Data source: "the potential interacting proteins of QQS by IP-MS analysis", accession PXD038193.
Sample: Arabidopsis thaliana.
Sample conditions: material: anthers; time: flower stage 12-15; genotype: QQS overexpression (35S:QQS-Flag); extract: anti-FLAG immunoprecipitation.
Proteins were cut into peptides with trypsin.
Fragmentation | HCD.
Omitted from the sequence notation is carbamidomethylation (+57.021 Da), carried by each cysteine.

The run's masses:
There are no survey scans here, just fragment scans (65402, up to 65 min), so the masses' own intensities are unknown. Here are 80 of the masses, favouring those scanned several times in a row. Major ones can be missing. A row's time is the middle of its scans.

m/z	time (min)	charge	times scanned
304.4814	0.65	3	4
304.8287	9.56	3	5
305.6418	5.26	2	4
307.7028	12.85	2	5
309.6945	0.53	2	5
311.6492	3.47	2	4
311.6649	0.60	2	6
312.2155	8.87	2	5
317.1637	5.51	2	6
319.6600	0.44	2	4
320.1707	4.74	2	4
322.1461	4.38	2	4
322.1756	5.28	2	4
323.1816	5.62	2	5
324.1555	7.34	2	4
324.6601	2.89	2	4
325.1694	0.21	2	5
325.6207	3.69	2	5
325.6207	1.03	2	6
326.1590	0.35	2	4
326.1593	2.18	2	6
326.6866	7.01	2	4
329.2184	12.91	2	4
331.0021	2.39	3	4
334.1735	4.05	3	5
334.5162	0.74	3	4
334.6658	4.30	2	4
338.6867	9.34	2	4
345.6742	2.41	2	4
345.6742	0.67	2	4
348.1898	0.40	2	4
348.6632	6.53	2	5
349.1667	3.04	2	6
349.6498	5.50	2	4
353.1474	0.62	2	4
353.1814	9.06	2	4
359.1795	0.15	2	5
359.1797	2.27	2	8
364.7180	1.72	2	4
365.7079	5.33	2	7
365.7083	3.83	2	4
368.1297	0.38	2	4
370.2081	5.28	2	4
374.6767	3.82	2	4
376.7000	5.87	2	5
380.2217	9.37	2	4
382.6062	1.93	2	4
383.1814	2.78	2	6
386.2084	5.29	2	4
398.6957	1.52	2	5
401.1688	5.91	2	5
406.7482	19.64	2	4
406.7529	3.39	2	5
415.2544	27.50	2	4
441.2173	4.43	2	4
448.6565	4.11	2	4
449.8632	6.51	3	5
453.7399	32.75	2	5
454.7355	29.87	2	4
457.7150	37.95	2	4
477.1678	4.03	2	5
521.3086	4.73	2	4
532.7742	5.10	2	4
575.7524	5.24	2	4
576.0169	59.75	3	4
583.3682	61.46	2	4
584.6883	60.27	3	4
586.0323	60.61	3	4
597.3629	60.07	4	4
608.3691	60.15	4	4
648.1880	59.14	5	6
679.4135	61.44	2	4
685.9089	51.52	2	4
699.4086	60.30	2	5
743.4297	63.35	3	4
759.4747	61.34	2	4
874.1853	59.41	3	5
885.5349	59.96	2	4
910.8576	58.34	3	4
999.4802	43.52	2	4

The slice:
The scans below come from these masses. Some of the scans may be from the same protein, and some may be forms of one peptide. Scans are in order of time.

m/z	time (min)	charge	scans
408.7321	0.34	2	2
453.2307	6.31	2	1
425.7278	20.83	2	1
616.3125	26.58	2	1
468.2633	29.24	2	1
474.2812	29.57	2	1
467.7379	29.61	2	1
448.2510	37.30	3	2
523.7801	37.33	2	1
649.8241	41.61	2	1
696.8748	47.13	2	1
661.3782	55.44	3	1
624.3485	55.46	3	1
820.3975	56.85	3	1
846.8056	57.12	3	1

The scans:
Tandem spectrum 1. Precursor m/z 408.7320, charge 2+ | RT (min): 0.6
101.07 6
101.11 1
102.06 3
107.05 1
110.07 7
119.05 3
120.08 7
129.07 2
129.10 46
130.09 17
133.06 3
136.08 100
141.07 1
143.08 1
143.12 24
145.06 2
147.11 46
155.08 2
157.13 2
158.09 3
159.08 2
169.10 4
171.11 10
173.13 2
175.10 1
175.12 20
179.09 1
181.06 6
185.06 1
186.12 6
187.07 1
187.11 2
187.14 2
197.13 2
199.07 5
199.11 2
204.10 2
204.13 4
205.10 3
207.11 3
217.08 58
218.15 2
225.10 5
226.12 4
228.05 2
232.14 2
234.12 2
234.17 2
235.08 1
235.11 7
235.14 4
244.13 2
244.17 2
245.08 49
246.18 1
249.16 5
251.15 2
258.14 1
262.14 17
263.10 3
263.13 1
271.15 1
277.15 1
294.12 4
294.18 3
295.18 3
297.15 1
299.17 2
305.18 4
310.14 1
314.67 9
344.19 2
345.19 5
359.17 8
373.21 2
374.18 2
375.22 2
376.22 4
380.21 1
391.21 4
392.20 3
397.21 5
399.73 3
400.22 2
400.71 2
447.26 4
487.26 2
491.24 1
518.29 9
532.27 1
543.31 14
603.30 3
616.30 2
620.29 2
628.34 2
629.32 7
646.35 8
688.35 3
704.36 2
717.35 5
Rank 1: AVQAAATGK
Match probability: 99%
Protein: Chlorophyll a-b binding protein CP29.2, chloroplastic (LHCB4.2, Q9XF88) (or a close relative)
Matched peaks:
m/z 101.07: immonium Q
m/z 101.11: immonium K
m/z 129.10: y1-H2O
m/z 130.09: y1-NH3
m/z 143.12: a2
m/z 147.11: y1
m/z 171.11: b2
m/z 186.12: y2-H2O
m/z 187.11: y2-NH3
m/z 204.13: y2
m/z 226.12: internal AAT-H2O
m/z 244.13: internal AAT
m/z 299.17: b3
m/z 305.18: y3
m/z 314.67: y7-H2O++
m/z 373.21: y8++
m/z 376.22: y4
m/z 399.73: prec-H2O++
m/z 400.22: prec-NH3++
m/z 447.26: y5
m/z 518.29: y6
m/z 628.34: y7-H2O
m/z 629.32: y7-NH3
m/z 646.35: y7

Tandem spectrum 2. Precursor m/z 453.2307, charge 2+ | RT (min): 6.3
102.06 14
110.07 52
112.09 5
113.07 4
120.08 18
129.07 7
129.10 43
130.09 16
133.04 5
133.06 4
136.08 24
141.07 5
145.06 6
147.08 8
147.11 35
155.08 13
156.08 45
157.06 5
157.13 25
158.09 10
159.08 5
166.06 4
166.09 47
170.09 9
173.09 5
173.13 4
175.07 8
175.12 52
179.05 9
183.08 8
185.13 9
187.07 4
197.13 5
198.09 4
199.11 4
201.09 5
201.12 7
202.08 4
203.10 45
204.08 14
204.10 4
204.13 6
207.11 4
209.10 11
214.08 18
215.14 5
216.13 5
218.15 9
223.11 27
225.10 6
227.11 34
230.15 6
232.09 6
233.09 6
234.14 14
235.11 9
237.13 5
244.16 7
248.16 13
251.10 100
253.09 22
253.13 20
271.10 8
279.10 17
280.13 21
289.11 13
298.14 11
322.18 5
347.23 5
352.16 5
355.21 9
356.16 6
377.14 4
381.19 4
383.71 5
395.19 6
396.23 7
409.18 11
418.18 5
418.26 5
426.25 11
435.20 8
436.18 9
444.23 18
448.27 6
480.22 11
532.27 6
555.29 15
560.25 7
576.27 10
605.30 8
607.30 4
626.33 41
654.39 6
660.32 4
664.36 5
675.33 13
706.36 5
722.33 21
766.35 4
Rank 1: QAEETVTK
Match probability: 90%
Protein: Pyrophosphate--fructose 6-phosphate 1-phosphotransferase subunit beta 2 (PFP-BETA2, F4JGR5)
Matched peaks:
m/z 102.06: immonium E
m/z 129.10: y1-H2O
m/z 130.09: y1-NH3
m/z 147.11: y1
m/z 183.08: b2-NH3
m/z 230.15: y2-H2O
m/z 248.16: y2
m/z 347.23: y3
m/z 444.23: prec-H2O++
m/z 448.27: y4
m/z 706.36: y6

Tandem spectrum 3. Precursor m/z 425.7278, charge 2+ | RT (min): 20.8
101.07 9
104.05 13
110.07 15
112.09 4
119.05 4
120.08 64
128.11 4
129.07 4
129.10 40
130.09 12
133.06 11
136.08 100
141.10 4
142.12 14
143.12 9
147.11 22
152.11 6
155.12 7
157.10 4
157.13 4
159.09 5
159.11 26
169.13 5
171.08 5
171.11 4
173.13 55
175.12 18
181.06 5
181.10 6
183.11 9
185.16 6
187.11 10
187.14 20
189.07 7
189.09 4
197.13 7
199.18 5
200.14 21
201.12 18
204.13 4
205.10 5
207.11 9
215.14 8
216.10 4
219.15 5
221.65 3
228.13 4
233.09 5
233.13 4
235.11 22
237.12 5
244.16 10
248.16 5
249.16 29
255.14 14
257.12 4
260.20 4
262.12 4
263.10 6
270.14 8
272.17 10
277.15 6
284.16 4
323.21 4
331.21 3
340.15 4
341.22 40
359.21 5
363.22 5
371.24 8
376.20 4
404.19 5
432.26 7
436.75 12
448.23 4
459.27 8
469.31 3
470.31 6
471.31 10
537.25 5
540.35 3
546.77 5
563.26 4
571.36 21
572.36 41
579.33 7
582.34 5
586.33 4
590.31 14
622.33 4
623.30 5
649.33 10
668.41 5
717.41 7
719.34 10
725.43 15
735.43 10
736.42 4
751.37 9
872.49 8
Rank 1: VGDFGLSR
Match probability: 65%
Protein: Serine/threonine-protein kinase EDR1 (EDR1, Q9FPR3) (or a close relative), if the peptide is right
Matched peaks:
m/z 112.09: immonium R-NH3
m/z 120.08: immonium F
m/z 129.10: a2
m/z 157.10: b2
m/z 175.12: y1
m/z 376.20: y7++
m/z 432.26: y4
m/z 579.33: y5
m/z 751.37: y7
Probable second peptide in the scan: LTSVFGGAAKPPK, 3+, precursor 424.91. Ions: y1 147.11, b2 215.14, y2 244.16, y3 341.22, y4 469.31, y5 540.35, y7 668.41, y8 725.43, y9 872.49

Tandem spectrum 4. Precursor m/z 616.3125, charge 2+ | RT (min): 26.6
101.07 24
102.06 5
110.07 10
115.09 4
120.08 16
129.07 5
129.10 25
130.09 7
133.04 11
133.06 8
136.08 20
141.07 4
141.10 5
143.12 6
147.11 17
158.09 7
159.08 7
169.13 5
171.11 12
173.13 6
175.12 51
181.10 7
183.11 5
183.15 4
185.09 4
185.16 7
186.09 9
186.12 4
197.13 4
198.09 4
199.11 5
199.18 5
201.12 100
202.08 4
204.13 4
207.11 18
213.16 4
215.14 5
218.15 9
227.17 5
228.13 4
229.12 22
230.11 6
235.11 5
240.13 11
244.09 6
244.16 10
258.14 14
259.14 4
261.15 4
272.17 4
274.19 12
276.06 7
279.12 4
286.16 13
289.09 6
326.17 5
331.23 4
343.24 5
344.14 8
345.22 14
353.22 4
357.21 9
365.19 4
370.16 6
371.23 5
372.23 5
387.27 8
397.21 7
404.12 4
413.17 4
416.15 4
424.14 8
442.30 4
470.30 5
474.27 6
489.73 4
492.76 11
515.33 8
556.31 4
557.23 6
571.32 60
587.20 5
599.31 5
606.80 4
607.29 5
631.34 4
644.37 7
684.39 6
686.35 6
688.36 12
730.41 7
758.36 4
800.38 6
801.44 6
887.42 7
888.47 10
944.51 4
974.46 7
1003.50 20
Rank 1: DLDSLDQNLAK
Match probability: 50%
Also possible: DIDSLDQNLAK, 50%
These differ only by I and L, which have the same mass.
Protein: Chlorophyll a-b binding protein CP29.2, chloroplastic (LHCB4.2, Q9XF88) (or a close relative)
Matched peaks (top candidate):
m/z 101.07: immonium Q
m/z 129.10: y1-H2O
m/z 130.09: y1-NH3
m/z 147.11: y1
m/z 201.12: a2
m/z 218.15: y2
m/z 229.12: b2
m/z 331.23: y3
m/z 344.14: b3
m/z 413.17: b4-H2O
m/z 556.31: y5-NH3
m/z 688.36: y6
m/z 801.44: y7
m/z 888.47: y8
m/z 1003.50: y9

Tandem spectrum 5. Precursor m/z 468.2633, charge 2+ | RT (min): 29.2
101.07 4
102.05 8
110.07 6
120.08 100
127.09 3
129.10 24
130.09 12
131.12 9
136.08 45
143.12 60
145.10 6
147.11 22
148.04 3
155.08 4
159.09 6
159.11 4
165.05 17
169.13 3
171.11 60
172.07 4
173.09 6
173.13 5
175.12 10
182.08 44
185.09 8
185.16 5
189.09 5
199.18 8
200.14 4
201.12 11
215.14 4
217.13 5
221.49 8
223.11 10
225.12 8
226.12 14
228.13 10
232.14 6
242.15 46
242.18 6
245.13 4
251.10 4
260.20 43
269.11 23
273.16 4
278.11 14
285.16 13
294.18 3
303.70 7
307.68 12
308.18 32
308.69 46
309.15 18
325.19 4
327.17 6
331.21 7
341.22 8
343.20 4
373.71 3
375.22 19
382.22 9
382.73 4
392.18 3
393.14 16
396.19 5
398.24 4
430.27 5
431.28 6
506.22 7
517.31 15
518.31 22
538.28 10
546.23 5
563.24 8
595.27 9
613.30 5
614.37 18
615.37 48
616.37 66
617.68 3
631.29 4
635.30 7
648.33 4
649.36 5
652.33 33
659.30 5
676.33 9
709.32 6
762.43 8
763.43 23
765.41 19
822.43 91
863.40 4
Rank 1: LNGIYDIK
Match probability: 99%
Protein: N-acetyl-D-glucosamine kinase (AXX17_ATUG04420, A0A178U7M8)
Matched peaks:
m/z 129.10: y1-H2O
m/z 130.09: y1-NH3
m/z 136.08: immonium Y
m/z 147.11: y1
m/z 200.14: a2
m/z 228.13: b2
m/z 260.20: y2
m/z 285.16: b3
m/z 375.22: y3
m/z 398.24: b4
m/z 538.28: y4
m/z 648.33: a6
m/z 659.30: b6-NH3
m/z 676.33: b6
m/z 822.43: y7

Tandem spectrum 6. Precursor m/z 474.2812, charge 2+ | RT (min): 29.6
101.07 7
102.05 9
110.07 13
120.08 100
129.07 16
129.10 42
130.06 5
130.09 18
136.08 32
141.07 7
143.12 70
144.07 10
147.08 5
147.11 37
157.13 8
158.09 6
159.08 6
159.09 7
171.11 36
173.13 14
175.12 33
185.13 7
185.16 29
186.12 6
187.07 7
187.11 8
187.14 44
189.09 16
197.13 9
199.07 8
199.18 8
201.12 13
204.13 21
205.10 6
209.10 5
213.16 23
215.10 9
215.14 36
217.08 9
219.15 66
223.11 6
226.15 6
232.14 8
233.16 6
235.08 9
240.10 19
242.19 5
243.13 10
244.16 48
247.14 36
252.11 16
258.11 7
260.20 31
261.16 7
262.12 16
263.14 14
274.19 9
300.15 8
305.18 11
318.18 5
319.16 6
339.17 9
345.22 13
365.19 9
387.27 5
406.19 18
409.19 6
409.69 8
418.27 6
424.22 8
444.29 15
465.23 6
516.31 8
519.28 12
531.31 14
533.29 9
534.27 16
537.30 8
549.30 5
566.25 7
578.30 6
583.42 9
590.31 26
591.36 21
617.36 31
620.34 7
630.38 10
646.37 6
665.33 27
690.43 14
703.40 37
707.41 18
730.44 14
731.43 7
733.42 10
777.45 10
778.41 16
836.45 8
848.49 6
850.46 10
Rank 1: VAFVSSIPK
Match probability: 99%
Protein: Peroxisomal OPC-8:0-CoA ligase 1 (4CLL5, Q84P21)
Matched peaks:
m/z 120.08: immonium F
m/z 129.10: y1-H2O
m/z 130.09: y1-NH3
m/z 143.12: a2
m/z 147.11: y1
m/z 171.11: b2
m/z 226.15: y2-H2O
m/z 244.16: y2
m/z 318.18: b3
m/z 531.31: y5
m/z 630.38: y6
m/z 777.45: y7
m/z 848.49: y8
Probable second peptide in the scan: GLISCITGK, 2+, precursor 474.76. Ions: y2 204.13, y3 305.18, y4 418.27, y5 578.30, y6 665.33, y7 778.41

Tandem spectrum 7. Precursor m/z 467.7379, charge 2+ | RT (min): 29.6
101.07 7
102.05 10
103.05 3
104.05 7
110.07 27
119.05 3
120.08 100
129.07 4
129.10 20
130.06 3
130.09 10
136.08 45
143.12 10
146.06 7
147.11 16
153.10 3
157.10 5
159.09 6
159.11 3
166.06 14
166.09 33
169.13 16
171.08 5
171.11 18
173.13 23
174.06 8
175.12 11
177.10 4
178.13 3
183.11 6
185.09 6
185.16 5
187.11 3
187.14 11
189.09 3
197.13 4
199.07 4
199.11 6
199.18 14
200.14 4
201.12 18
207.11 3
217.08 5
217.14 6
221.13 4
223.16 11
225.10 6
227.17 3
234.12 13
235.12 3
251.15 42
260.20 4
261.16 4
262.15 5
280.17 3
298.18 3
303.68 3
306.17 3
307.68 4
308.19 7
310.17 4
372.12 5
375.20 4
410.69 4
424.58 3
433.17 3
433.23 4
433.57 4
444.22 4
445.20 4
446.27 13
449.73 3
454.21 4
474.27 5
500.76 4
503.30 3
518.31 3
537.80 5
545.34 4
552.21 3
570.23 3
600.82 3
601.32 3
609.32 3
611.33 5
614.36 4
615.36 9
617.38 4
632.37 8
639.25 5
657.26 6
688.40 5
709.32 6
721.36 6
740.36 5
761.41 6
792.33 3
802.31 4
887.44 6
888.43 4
Rank 1: [Acetyl]-MESVALSR
Match probability: 90%
Protein: 6-phosphogluconate dehydrogenase, decarboxylating 3, chloroplastic (PGD3, Q9FFR3)
Matched peaks:
m/z 102.05: immonium E
m/z 104.05: immonium M
m/z 146.06: a1
m/z 174.06: b1
m/z 175.12: y1
m/z 262.15: y2
m/z 307.68: y6-H2O++
m/z 372.12: b3-H2O
m/z 446.27: y4
m/z 545.34: y5
m/z 614.36: y6-H2O
m/z 632.37: y6
m/z 761.41: y7
Probable second peptide in the scan: TPSLIFEHVNNK, 3+, precursor 466.92. Ions: y1 147.11, b2 199.11, y2 261.16, y3 375.20, y4 474.27, y5 611.33, y6 740.36, y7 887.44

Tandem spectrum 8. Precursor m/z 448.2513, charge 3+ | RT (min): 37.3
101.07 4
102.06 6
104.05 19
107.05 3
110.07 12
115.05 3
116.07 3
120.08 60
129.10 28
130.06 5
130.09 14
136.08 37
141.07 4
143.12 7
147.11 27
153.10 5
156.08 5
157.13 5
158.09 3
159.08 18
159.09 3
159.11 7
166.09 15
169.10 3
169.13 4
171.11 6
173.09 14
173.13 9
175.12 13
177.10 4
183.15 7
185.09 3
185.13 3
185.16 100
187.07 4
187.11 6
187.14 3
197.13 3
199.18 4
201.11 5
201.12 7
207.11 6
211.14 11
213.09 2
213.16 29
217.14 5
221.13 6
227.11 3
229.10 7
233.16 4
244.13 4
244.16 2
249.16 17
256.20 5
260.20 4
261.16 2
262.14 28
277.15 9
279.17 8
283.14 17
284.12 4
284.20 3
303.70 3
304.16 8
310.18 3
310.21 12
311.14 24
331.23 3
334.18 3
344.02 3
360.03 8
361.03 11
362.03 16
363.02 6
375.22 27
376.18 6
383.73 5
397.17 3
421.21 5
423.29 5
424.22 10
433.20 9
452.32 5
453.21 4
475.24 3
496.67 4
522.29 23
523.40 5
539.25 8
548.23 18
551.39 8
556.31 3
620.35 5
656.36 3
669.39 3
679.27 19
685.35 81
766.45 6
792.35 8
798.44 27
Rank 1: KLPIVLMDEER
Match probability: 90%
Protein: Peroxisomal OPC-8:0-CoA ligase 1 (4CLL5, Q84P21)
Matched peaks:
m/z 102.06: immonium E
m/z 104.05: immonium M
m/z 158.09: y1-NH3
m/z 175.12: y1
m/z 304.16: y2
m/z 433.20: y3
m/z 452.32: b4
m/z 523.40: a5
m/z 548.23: y4
m/z 551.39: b5
m/z 679.27: y5
m/z 792.35: y6

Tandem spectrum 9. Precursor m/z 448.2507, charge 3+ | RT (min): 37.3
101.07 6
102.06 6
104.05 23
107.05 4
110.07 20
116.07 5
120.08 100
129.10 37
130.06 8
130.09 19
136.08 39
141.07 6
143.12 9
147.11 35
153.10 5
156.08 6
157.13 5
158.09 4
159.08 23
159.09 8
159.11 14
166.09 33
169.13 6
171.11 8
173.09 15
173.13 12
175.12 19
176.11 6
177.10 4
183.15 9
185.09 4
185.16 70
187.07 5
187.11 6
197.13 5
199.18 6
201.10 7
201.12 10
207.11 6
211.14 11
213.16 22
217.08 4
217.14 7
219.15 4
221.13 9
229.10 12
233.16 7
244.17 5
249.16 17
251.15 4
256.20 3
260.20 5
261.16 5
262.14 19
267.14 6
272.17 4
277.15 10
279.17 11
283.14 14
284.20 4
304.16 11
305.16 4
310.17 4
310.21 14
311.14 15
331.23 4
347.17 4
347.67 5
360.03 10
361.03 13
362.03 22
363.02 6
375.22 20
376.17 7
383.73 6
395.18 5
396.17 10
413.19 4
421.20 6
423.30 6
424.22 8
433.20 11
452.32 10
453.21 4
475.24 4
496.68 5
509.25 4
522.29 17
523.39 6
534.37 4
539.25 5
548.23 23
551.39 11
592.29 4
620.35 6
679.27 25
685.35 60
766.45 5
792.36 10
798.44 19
Same precursor as scan 8 and at about the same time. Shared peaks include that scan's b4, b5, y1, y2, y3, y4, y5 and y6.
Rank 1: KLPIVLMDEER
Match probability: 90%
Protein: Peroxisomal OPC-8:0-CoA ligase 1 (4CLL5, Q84P21)
Matched peaks:
m/z 102.06: immonium E
m/z 104.05: immonium M
m/z 158.09: y1-NH3
m/z 175.12: y1
m/z 304.16: y2
m/z 433.20: y3
m/z 452.32: b4
m/z 523.39: a5
m/z 534.37: b5-NH3
m/z 548.23: y4
m/z 551.39: b5
m/z 679.27: y5
m/z 792.36: y6

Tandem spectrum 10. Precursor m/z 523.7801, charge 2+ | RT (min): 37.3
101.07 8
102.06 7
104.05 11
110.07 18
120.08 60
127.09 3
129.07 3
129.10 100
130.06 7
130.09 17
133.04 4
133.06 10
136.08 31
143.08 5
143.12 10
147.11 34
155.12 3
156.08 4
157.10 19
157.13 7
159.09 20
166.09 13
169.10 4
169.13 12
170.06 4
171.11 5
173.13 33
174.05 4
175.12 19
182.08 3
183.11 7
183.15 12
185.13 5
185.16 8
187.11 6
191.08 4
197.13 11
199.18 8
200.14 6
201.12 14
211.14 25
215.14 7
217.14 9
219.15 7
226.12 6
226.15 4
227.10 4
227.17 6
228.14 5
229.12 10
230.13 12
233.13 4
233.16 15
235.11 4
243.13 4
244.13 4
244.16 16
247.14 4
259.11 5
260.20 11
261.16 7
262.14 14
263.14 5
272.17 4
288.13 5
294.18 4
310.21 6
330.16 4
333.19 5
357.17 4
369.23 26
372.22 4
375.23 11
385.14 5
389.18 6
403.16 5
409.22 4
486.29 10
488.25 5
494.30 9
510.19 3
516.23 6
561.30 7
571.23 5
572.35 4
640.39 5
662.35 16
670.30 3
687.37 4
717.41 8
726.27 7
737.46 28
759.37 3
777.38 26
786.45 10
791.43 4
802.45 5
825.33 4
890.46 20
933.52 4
Rank 1: GVIDTWIDK
Match probability: 99%
Protein: Bifunctional TENA-E protein (TENA_E, Q9ASY9)
Matched peaks:
m/z 129.10: a2
m/z 130.09: y1-NH3
m/z 147.11: y1
m/z 157.10: b2
m/z 159.09: immonium W
m/z 244.13: y2-H2O
m/z 262.14: y2
m/z 330.16: internal IDT
m/z 375.23: y3
m/z 403.16: internal DTW
m/z 561.30: y4
m/z 662.35: y5
m/z 759.37: y6-H2O
m/z 777.38: y6
m/z 890.46: y7

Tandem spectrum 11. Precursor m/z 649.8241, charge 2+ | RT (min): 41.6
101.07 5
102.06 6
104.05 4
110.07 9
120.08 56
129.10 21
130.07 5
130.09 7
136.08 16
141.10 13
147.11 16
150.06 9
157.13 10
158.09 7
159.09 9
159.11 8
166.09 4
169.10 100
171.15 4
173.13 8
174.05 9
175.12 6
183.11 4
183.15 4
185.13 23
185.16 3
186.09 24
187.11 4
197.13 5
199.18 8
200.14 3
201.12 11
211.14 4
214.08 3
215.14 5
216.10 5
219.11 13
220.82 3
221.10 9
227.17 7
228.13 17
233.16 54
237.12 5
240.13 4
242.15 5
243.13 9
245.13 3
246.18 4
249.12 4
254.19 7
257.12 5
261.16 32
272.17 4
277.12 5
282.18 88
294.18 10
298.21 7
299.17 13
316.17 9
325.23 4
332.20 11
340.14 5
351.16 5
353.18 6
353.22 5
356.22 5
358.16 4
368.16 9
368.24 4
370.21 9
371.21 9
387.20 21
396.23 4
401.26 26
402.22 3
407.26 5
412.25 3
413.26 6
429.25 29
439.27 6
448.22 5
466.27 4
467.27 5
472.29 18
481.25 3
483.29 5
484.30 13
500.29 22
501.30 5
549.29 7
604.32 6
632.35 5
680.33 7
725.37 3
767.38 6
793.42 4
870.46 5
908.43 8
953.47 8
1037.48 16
Rank 1: FLEDLMSSEVK with an M+1 precursor
Match probability: 95%
Protein: Bifunctional TENA-E protein (TENA_E, Q9ASY9)
Matched peaks:
m/z 102.06: immonium E
m/z 104.05: immonium M
m/z 120.08: immonium F
m/z 129.10: y1-H2O
m/z 130.09: y1-NH3
m/z 147.11: y1
m/z 233.16: a2
m/z 246.18: y2
m/z 261.16: b2
m/z 549.29: y5
m/z 680.33: y6
m/z 793.42: y7
m/z 908.43: y8
m/z 1037.48: y9

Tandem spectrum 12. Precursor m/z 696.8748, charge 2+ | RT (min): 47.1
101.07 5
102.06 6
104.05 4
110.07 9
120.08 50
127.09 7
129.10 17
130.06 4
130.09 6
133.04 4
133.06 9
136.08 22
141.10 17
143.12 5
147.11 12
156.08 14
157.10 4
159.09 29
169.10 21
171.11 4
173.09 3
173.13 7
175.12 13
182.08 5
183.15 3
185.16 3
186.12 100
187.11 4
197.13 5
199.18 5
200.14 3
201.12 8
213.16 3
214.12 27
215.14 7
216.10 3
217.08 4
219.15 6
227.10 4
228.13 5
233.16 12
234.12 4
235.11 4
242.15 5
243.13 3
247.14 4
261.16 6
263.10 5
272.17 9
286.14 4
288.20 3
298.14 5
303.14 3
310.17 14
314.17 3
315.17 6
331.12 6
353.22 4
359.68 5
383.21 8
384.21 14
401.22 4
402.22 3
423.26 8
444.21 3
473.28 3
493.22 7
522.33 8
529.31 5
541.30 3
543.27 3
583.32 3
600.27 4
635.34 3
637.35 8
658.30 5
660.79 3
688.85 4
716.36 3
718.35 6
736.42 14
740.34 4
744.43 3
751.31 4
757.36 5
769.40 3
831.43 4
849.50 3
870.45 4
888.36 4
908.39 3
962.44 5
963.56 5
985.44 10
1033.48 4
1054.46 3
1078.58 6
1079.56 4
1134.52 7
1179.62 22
Rank 1: NVTDNIVDVIYK
Match probability: 99%
Protein: Pyrophosphate--fructose 6-phosphate 1-phosphotransferase subunit beta 2 (PFP-BETA2, F4JGR5)
Matched peaks:
m/z 129.10: y1-H2O
m/z 130.09: y1-NH3
m/z 136.08: immonium Y
m/z 147.11: y1
m/z 186.12: a2
m/z 214.12: b2
m/z 298.14: b3-NH3
m/z 310.17: y2
m/z 314.17: internal VDV
m/z 315.17: b3
m/z 331.12: internal TDN
m/z 423.26: y3
m/z 444.21: internal TDNI
m/z 473.28: y8-H2O++
m/z 522.33: y4
m/z 637.35: y5
m/z 736.42: y6
m/z 849.50: y7
m/z 963.56: y8
m/z 1078.58: y9
m/z 1179.62: y10

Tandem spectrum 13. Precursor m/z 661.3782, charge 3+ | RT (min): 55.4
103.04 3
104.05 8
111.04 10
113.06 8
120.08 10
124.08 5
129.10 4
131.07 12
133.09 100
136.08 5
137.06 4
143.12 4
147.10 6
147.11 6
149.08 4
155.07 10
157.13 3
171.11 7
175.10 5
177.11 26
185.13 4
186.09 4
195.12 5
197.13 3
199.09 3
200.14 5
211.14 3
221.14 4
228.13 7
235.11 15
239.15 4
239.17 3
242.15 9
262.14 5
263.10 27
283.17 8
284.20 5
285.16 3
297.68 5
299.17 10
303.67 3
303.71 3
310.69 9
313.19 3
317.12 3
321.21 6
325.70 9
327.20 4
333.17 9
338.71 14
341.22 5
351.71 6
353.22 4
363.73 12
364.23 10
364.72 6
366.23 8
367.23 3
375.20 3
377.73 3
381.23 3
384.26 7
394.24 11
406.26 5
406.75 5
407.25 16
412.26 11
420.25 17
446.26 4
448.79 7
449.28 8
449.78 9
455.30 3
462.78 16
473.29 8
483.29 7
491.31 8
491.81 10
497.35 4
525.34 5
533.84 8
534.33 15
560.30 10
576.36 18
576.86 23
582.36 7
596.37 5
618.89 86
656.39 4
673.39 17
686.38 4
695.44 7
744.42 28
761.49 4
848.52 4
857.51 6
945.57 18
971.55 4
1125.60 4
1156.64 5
Rank 1: IGLAGLAVMGQNLALNIADK
Match probability: 99%
Protein: 6-phosphogluconate dehydrogenase, decarboxylating 3, chloroplastic (PGD3, Q9FFR3)
Matched peaks:
m/z 104.05: immonium M
m/z 129.10: y1-H2O
m/z 143.12: a2
m/z 147.11: y1
m/z 171.11: b2
m/z 262.14: y2
m/z 284.20: b3
m/z 333.17: y3
m/z 384.26: a5
m/z 394.24: b5-H2O
m/z 412.26: b5
m/z 420.25: y8-H2O++
m/z 446.26: y4
m/z 497.35: a6
m/z 525.34: b6
m/z 560.30: y5
m/z 596.37: b7
m/z 673.39: y6
m/z 695.44: b8
m/z 744.42: y7
m/z 857.51: y8
m/z 971.55: y9
m/z 1125.60: b12
m/z 1156.64: y11

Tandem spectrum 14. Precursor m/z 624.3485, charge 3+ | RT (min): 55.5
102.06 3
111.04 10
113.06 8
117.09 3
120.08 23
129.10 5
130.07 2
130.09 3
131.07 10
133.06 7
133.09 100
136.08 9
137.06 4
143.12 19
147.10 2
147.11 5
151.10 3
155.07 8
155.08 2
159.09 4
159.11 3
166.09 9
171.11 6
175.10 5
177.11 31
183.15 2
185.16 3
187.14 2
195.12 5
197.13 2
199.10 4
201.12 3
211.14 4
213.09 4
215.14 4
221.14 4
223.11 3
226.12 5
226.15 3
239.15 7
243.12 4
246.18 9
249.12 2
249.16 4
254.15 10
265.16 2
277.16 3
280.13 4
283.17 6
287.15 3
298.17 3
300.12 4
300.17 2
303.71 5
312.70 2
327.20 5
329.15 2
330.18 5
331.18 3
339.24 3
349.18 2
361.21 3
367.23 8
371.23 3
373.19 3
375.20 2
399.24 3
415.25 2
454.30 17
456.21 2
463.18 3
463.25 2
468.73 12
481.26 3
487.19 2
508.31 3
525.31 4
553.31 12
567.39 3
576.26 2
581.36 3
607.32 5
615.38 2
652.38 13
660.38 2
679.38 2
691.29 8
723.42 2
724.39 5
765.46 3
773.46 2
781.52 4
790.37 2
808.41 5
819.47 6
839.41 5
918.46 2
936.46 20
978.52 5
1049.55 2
Rank 1: GLPGVLWVLPDSYIDVK
Match probability: 99%
Protein: Multiple organellar RNA editing factor 9, chloroplastic (MORF9, Q9LPZ1)
Matched peaks:
m/z 129.10: y1-H2O
m/z 130.09: y1-NH3
m/z 136.08: immonium Y
m/z 143.12: a2
m/z 147.11: y1
m/z 159.09: immonium W
m/z 171.11: b2
m/z 246.18: y2
m/z 361.21: y3
m/z 468.73: y8++
m/z 723.42: b7
m/z 724.39: y6
m/z 839.41: y7
m/z 918.46: y8-H2O
m/z 936.46: y8
m/z 1049.55: y9

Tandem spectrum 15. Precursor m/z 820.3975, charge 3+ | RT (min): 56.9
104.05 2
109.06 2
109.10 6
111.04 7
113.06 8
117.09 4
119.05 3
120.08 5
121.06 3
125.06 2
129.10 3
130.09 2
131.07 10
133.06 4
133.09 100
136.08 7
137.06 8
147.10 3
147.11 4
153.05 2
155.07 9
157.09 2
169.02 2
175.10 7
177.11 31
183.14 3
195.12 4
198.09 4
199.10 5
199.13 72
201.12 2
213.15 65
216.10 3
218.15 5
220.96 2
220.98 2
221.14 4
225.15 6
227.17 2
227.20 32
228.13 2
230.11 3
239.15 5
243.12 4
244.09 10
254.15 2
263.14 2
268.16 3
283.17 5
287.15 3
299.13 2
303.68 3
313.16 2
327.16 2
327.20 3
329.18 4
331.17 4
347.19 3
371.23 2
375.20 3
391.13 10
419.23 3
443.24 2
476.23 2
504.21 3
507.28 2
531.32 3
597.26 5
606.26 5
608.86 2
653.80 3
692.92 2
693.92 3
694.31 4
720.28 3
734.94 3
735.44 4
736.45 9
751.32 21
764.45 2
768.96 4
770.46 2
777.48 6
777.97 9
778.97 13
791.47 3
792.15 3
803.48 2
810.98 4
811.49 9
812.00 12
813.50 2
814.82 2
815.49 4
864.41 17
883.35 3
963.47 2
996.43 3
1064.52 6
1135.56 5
Rank 1: DQM[Oxidation]IDTYLNTLATVLGSMEEAK
Match probability: 99%
Protein: Multiple organellar RNA editing factor 9, chloroplastic (MORF9, Q9LPZ1)
Matched peaks:
m/z 104.05: immonium M
m/z 129.10: y1-H2O
m/z 130.09: y1-NH3
m/z 136.08: immonium Y
m/z 147.11: y1
m/z 201.12: y2-NH3
m/z 216.10: a2
m/z 218.15: y2
m/z 230.11: y4-NH3++
m/z 244.09: b2
m/z 329.18: y3-H2O
m/z 347.19: y3
m/z 391.13: b3
m/z 476.23: y4
m/z 504.21: b4
m/z 694.31: y6
m/z 720.28: b6
m/z 751.32: y7
m/z 864.41: y8
m/z 883.35: b7
m/z 963.47: y9
m/z 996.43: b8
m/z 1064.52: y10
m/z 1135.56: y11

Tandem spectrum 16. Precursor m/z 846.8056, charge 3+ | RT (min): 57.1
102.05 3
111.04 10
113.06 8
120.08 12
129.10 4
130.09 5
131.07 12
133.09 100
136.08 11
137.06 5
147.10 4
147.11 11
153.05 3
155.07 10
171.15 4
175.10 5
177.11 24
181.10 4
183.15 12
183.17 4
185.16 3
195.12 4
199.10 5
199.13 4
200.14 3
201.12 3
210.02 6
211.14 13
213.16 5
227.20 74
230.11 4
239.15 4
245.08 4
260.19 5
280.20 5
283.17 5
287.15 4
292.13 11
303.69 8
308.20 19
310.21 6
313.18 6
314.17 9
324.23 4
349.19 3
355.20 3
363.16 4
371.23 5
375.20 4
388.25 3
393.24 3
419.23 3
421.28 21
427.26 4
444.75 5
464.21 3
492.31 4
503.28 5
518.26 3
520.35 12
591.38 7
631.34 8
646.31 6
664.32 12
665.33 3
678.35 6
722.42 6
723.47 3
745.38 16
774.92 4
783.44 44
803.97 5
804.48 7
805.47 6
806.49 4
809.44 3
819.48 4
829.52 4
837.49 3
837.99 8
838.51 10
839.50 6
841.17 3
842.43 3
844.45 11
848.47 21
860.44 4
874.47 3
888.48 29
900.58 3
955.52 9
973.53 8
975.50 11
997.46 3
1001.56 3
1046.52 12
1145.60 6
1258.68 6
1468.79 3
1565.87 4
Rank 1: YQATSLPLVPPILVAMVNGADQIK
Match probability: 99%
Protein: Peroxisomal OPC-8:0-CoA ligase 1 (4CLL5, Q84P21)
Matched peaks:
m/z 129.10: y1-H2O
m/z 130.09: y1-NH3
m/z 136.08: immonium Y
m/z 147.11: y1
m/z 260.19: y2
m/z 292.13: b2
m/z 308.20: internal PPI
m/z 310.21: internal PLV
m/z 324.23: internal LPL
m/z 363.16: b3
m/z 371.23: y3-NH3
m/z 388.25: y3
m/z 421.28: internal PPIL
m/z 464.21: b4
m/z 503.28: y4
m/z 520.35: internal PPILV
m/z 591.38: internal PPILVA
m/z 631.34: y6
m/z 646.31: b6-H2O
m/z 664.32: b6
m/z 745.38: y7
m/z 774.92: y15-NH3++
m/z 783.44: y15++
m/z 844.45: y8
m/z 874.47: b8
m/z 955.52: b9-H2O
m/z 973.53: b9
m/z 975.50: y9
m/z 1046.52: y10
m/z 1145.60: y11
m/z 1258.68: y12
m/z 1468.79: y14
m/z 1565.87: y15

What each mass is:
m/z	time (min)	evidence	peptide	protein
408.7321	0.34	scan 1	AVQAAATGK	LHCB4.2 (or a close relative)
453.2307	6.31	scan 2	QAEETVTK	PFP-BETA2
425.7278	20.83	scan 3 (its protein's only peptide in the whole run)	VGDFGLSR (uncertain)	EDR1 (or a close relative), if the peptide is right (rests on one peptide)
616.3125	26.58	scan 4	DLDSLDQNLAK (I or L uncertain)	LHCB4.2 (or a close relative)
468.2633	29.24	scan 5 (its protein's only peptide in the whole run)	LNGIYDIK	N-acetyl-D-glucosamine kinase (A0A178U7M8) (rests on one peptide)
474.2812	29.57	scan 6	VAFVSSIPK	4CLL5
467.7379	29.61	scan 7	[Acetyl]-MESVALSR	PGD3
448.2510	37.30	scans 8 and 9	KLPIVLMDEER	4CLL5
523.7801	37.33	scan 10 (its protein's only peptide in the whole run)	GVIDTWIDK	TENA_E (rests on one peptide)
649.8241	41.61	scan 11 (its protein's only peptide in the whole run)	FLEDLMSSEVK with an M+1 precursor	TENA_E (rests on one peptide)
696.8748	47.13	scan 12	NVTDNIVDVIYK	PFP-BETA2
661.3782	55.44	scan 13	IGLAGLAVMGQNLALNIADK	PGD3
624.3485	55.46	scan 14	GLPGVLWVLPDSYIDVK	MORF9
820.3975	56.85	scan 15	DQM[Oxidation]IDTYLNTLATVLGSMEEAK	MORF9
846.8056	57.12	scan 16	YQATSLPLVPPILVAMVNGADQIK	4CLL5

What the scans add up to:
- Scans 1 and 4: 2 peptides of Chlorophyll a-b binding protein CP29.2, chloroplastic (LHCB4.2, Q9XF88). These scans cover residues 90-100 and 254-262 of its 287 residues. Each could also come from a close relative.
- Scans 2 and 12: 2 peptides of Pyrophosphate--fructose 6-phosphate 1-phosphotransferase subunit beta 2 (PFP-BETA2, F4JGR5). These scans cover residues 182-189 and 311-322 of its 569 residues.
- Scans 6, 8, 9 and 16: 3 peptides of Peroxisomal OPC-8:0-CoA ligase 1 (4CLL5, Q84P21). These scans cover residues 149-159, 278-301 and 517-525 of its 546 residues.
- Scans 7 and 13: 2 peptides of 6-phosphogluconate dehydrogenase, decarboxylating 3, chloroplastic (PGD3, Q9FFR3). These scans cover residues 1-28 of its 487 residues.
- Scans 10 and 11: 2 peptides of Bifunctional TENA-E protein (TENA_E, Q9ASY9). These scans cover residues 5-13 and 118-128 of its 221 residues.
- Scans 14 and 15: 2 peptides of Multiple organellar RNA editing factor 9, chloroplastic (MORF9, Q9LPZ1). These scans cover residues 105-126 and 154-170 of its 232 residues.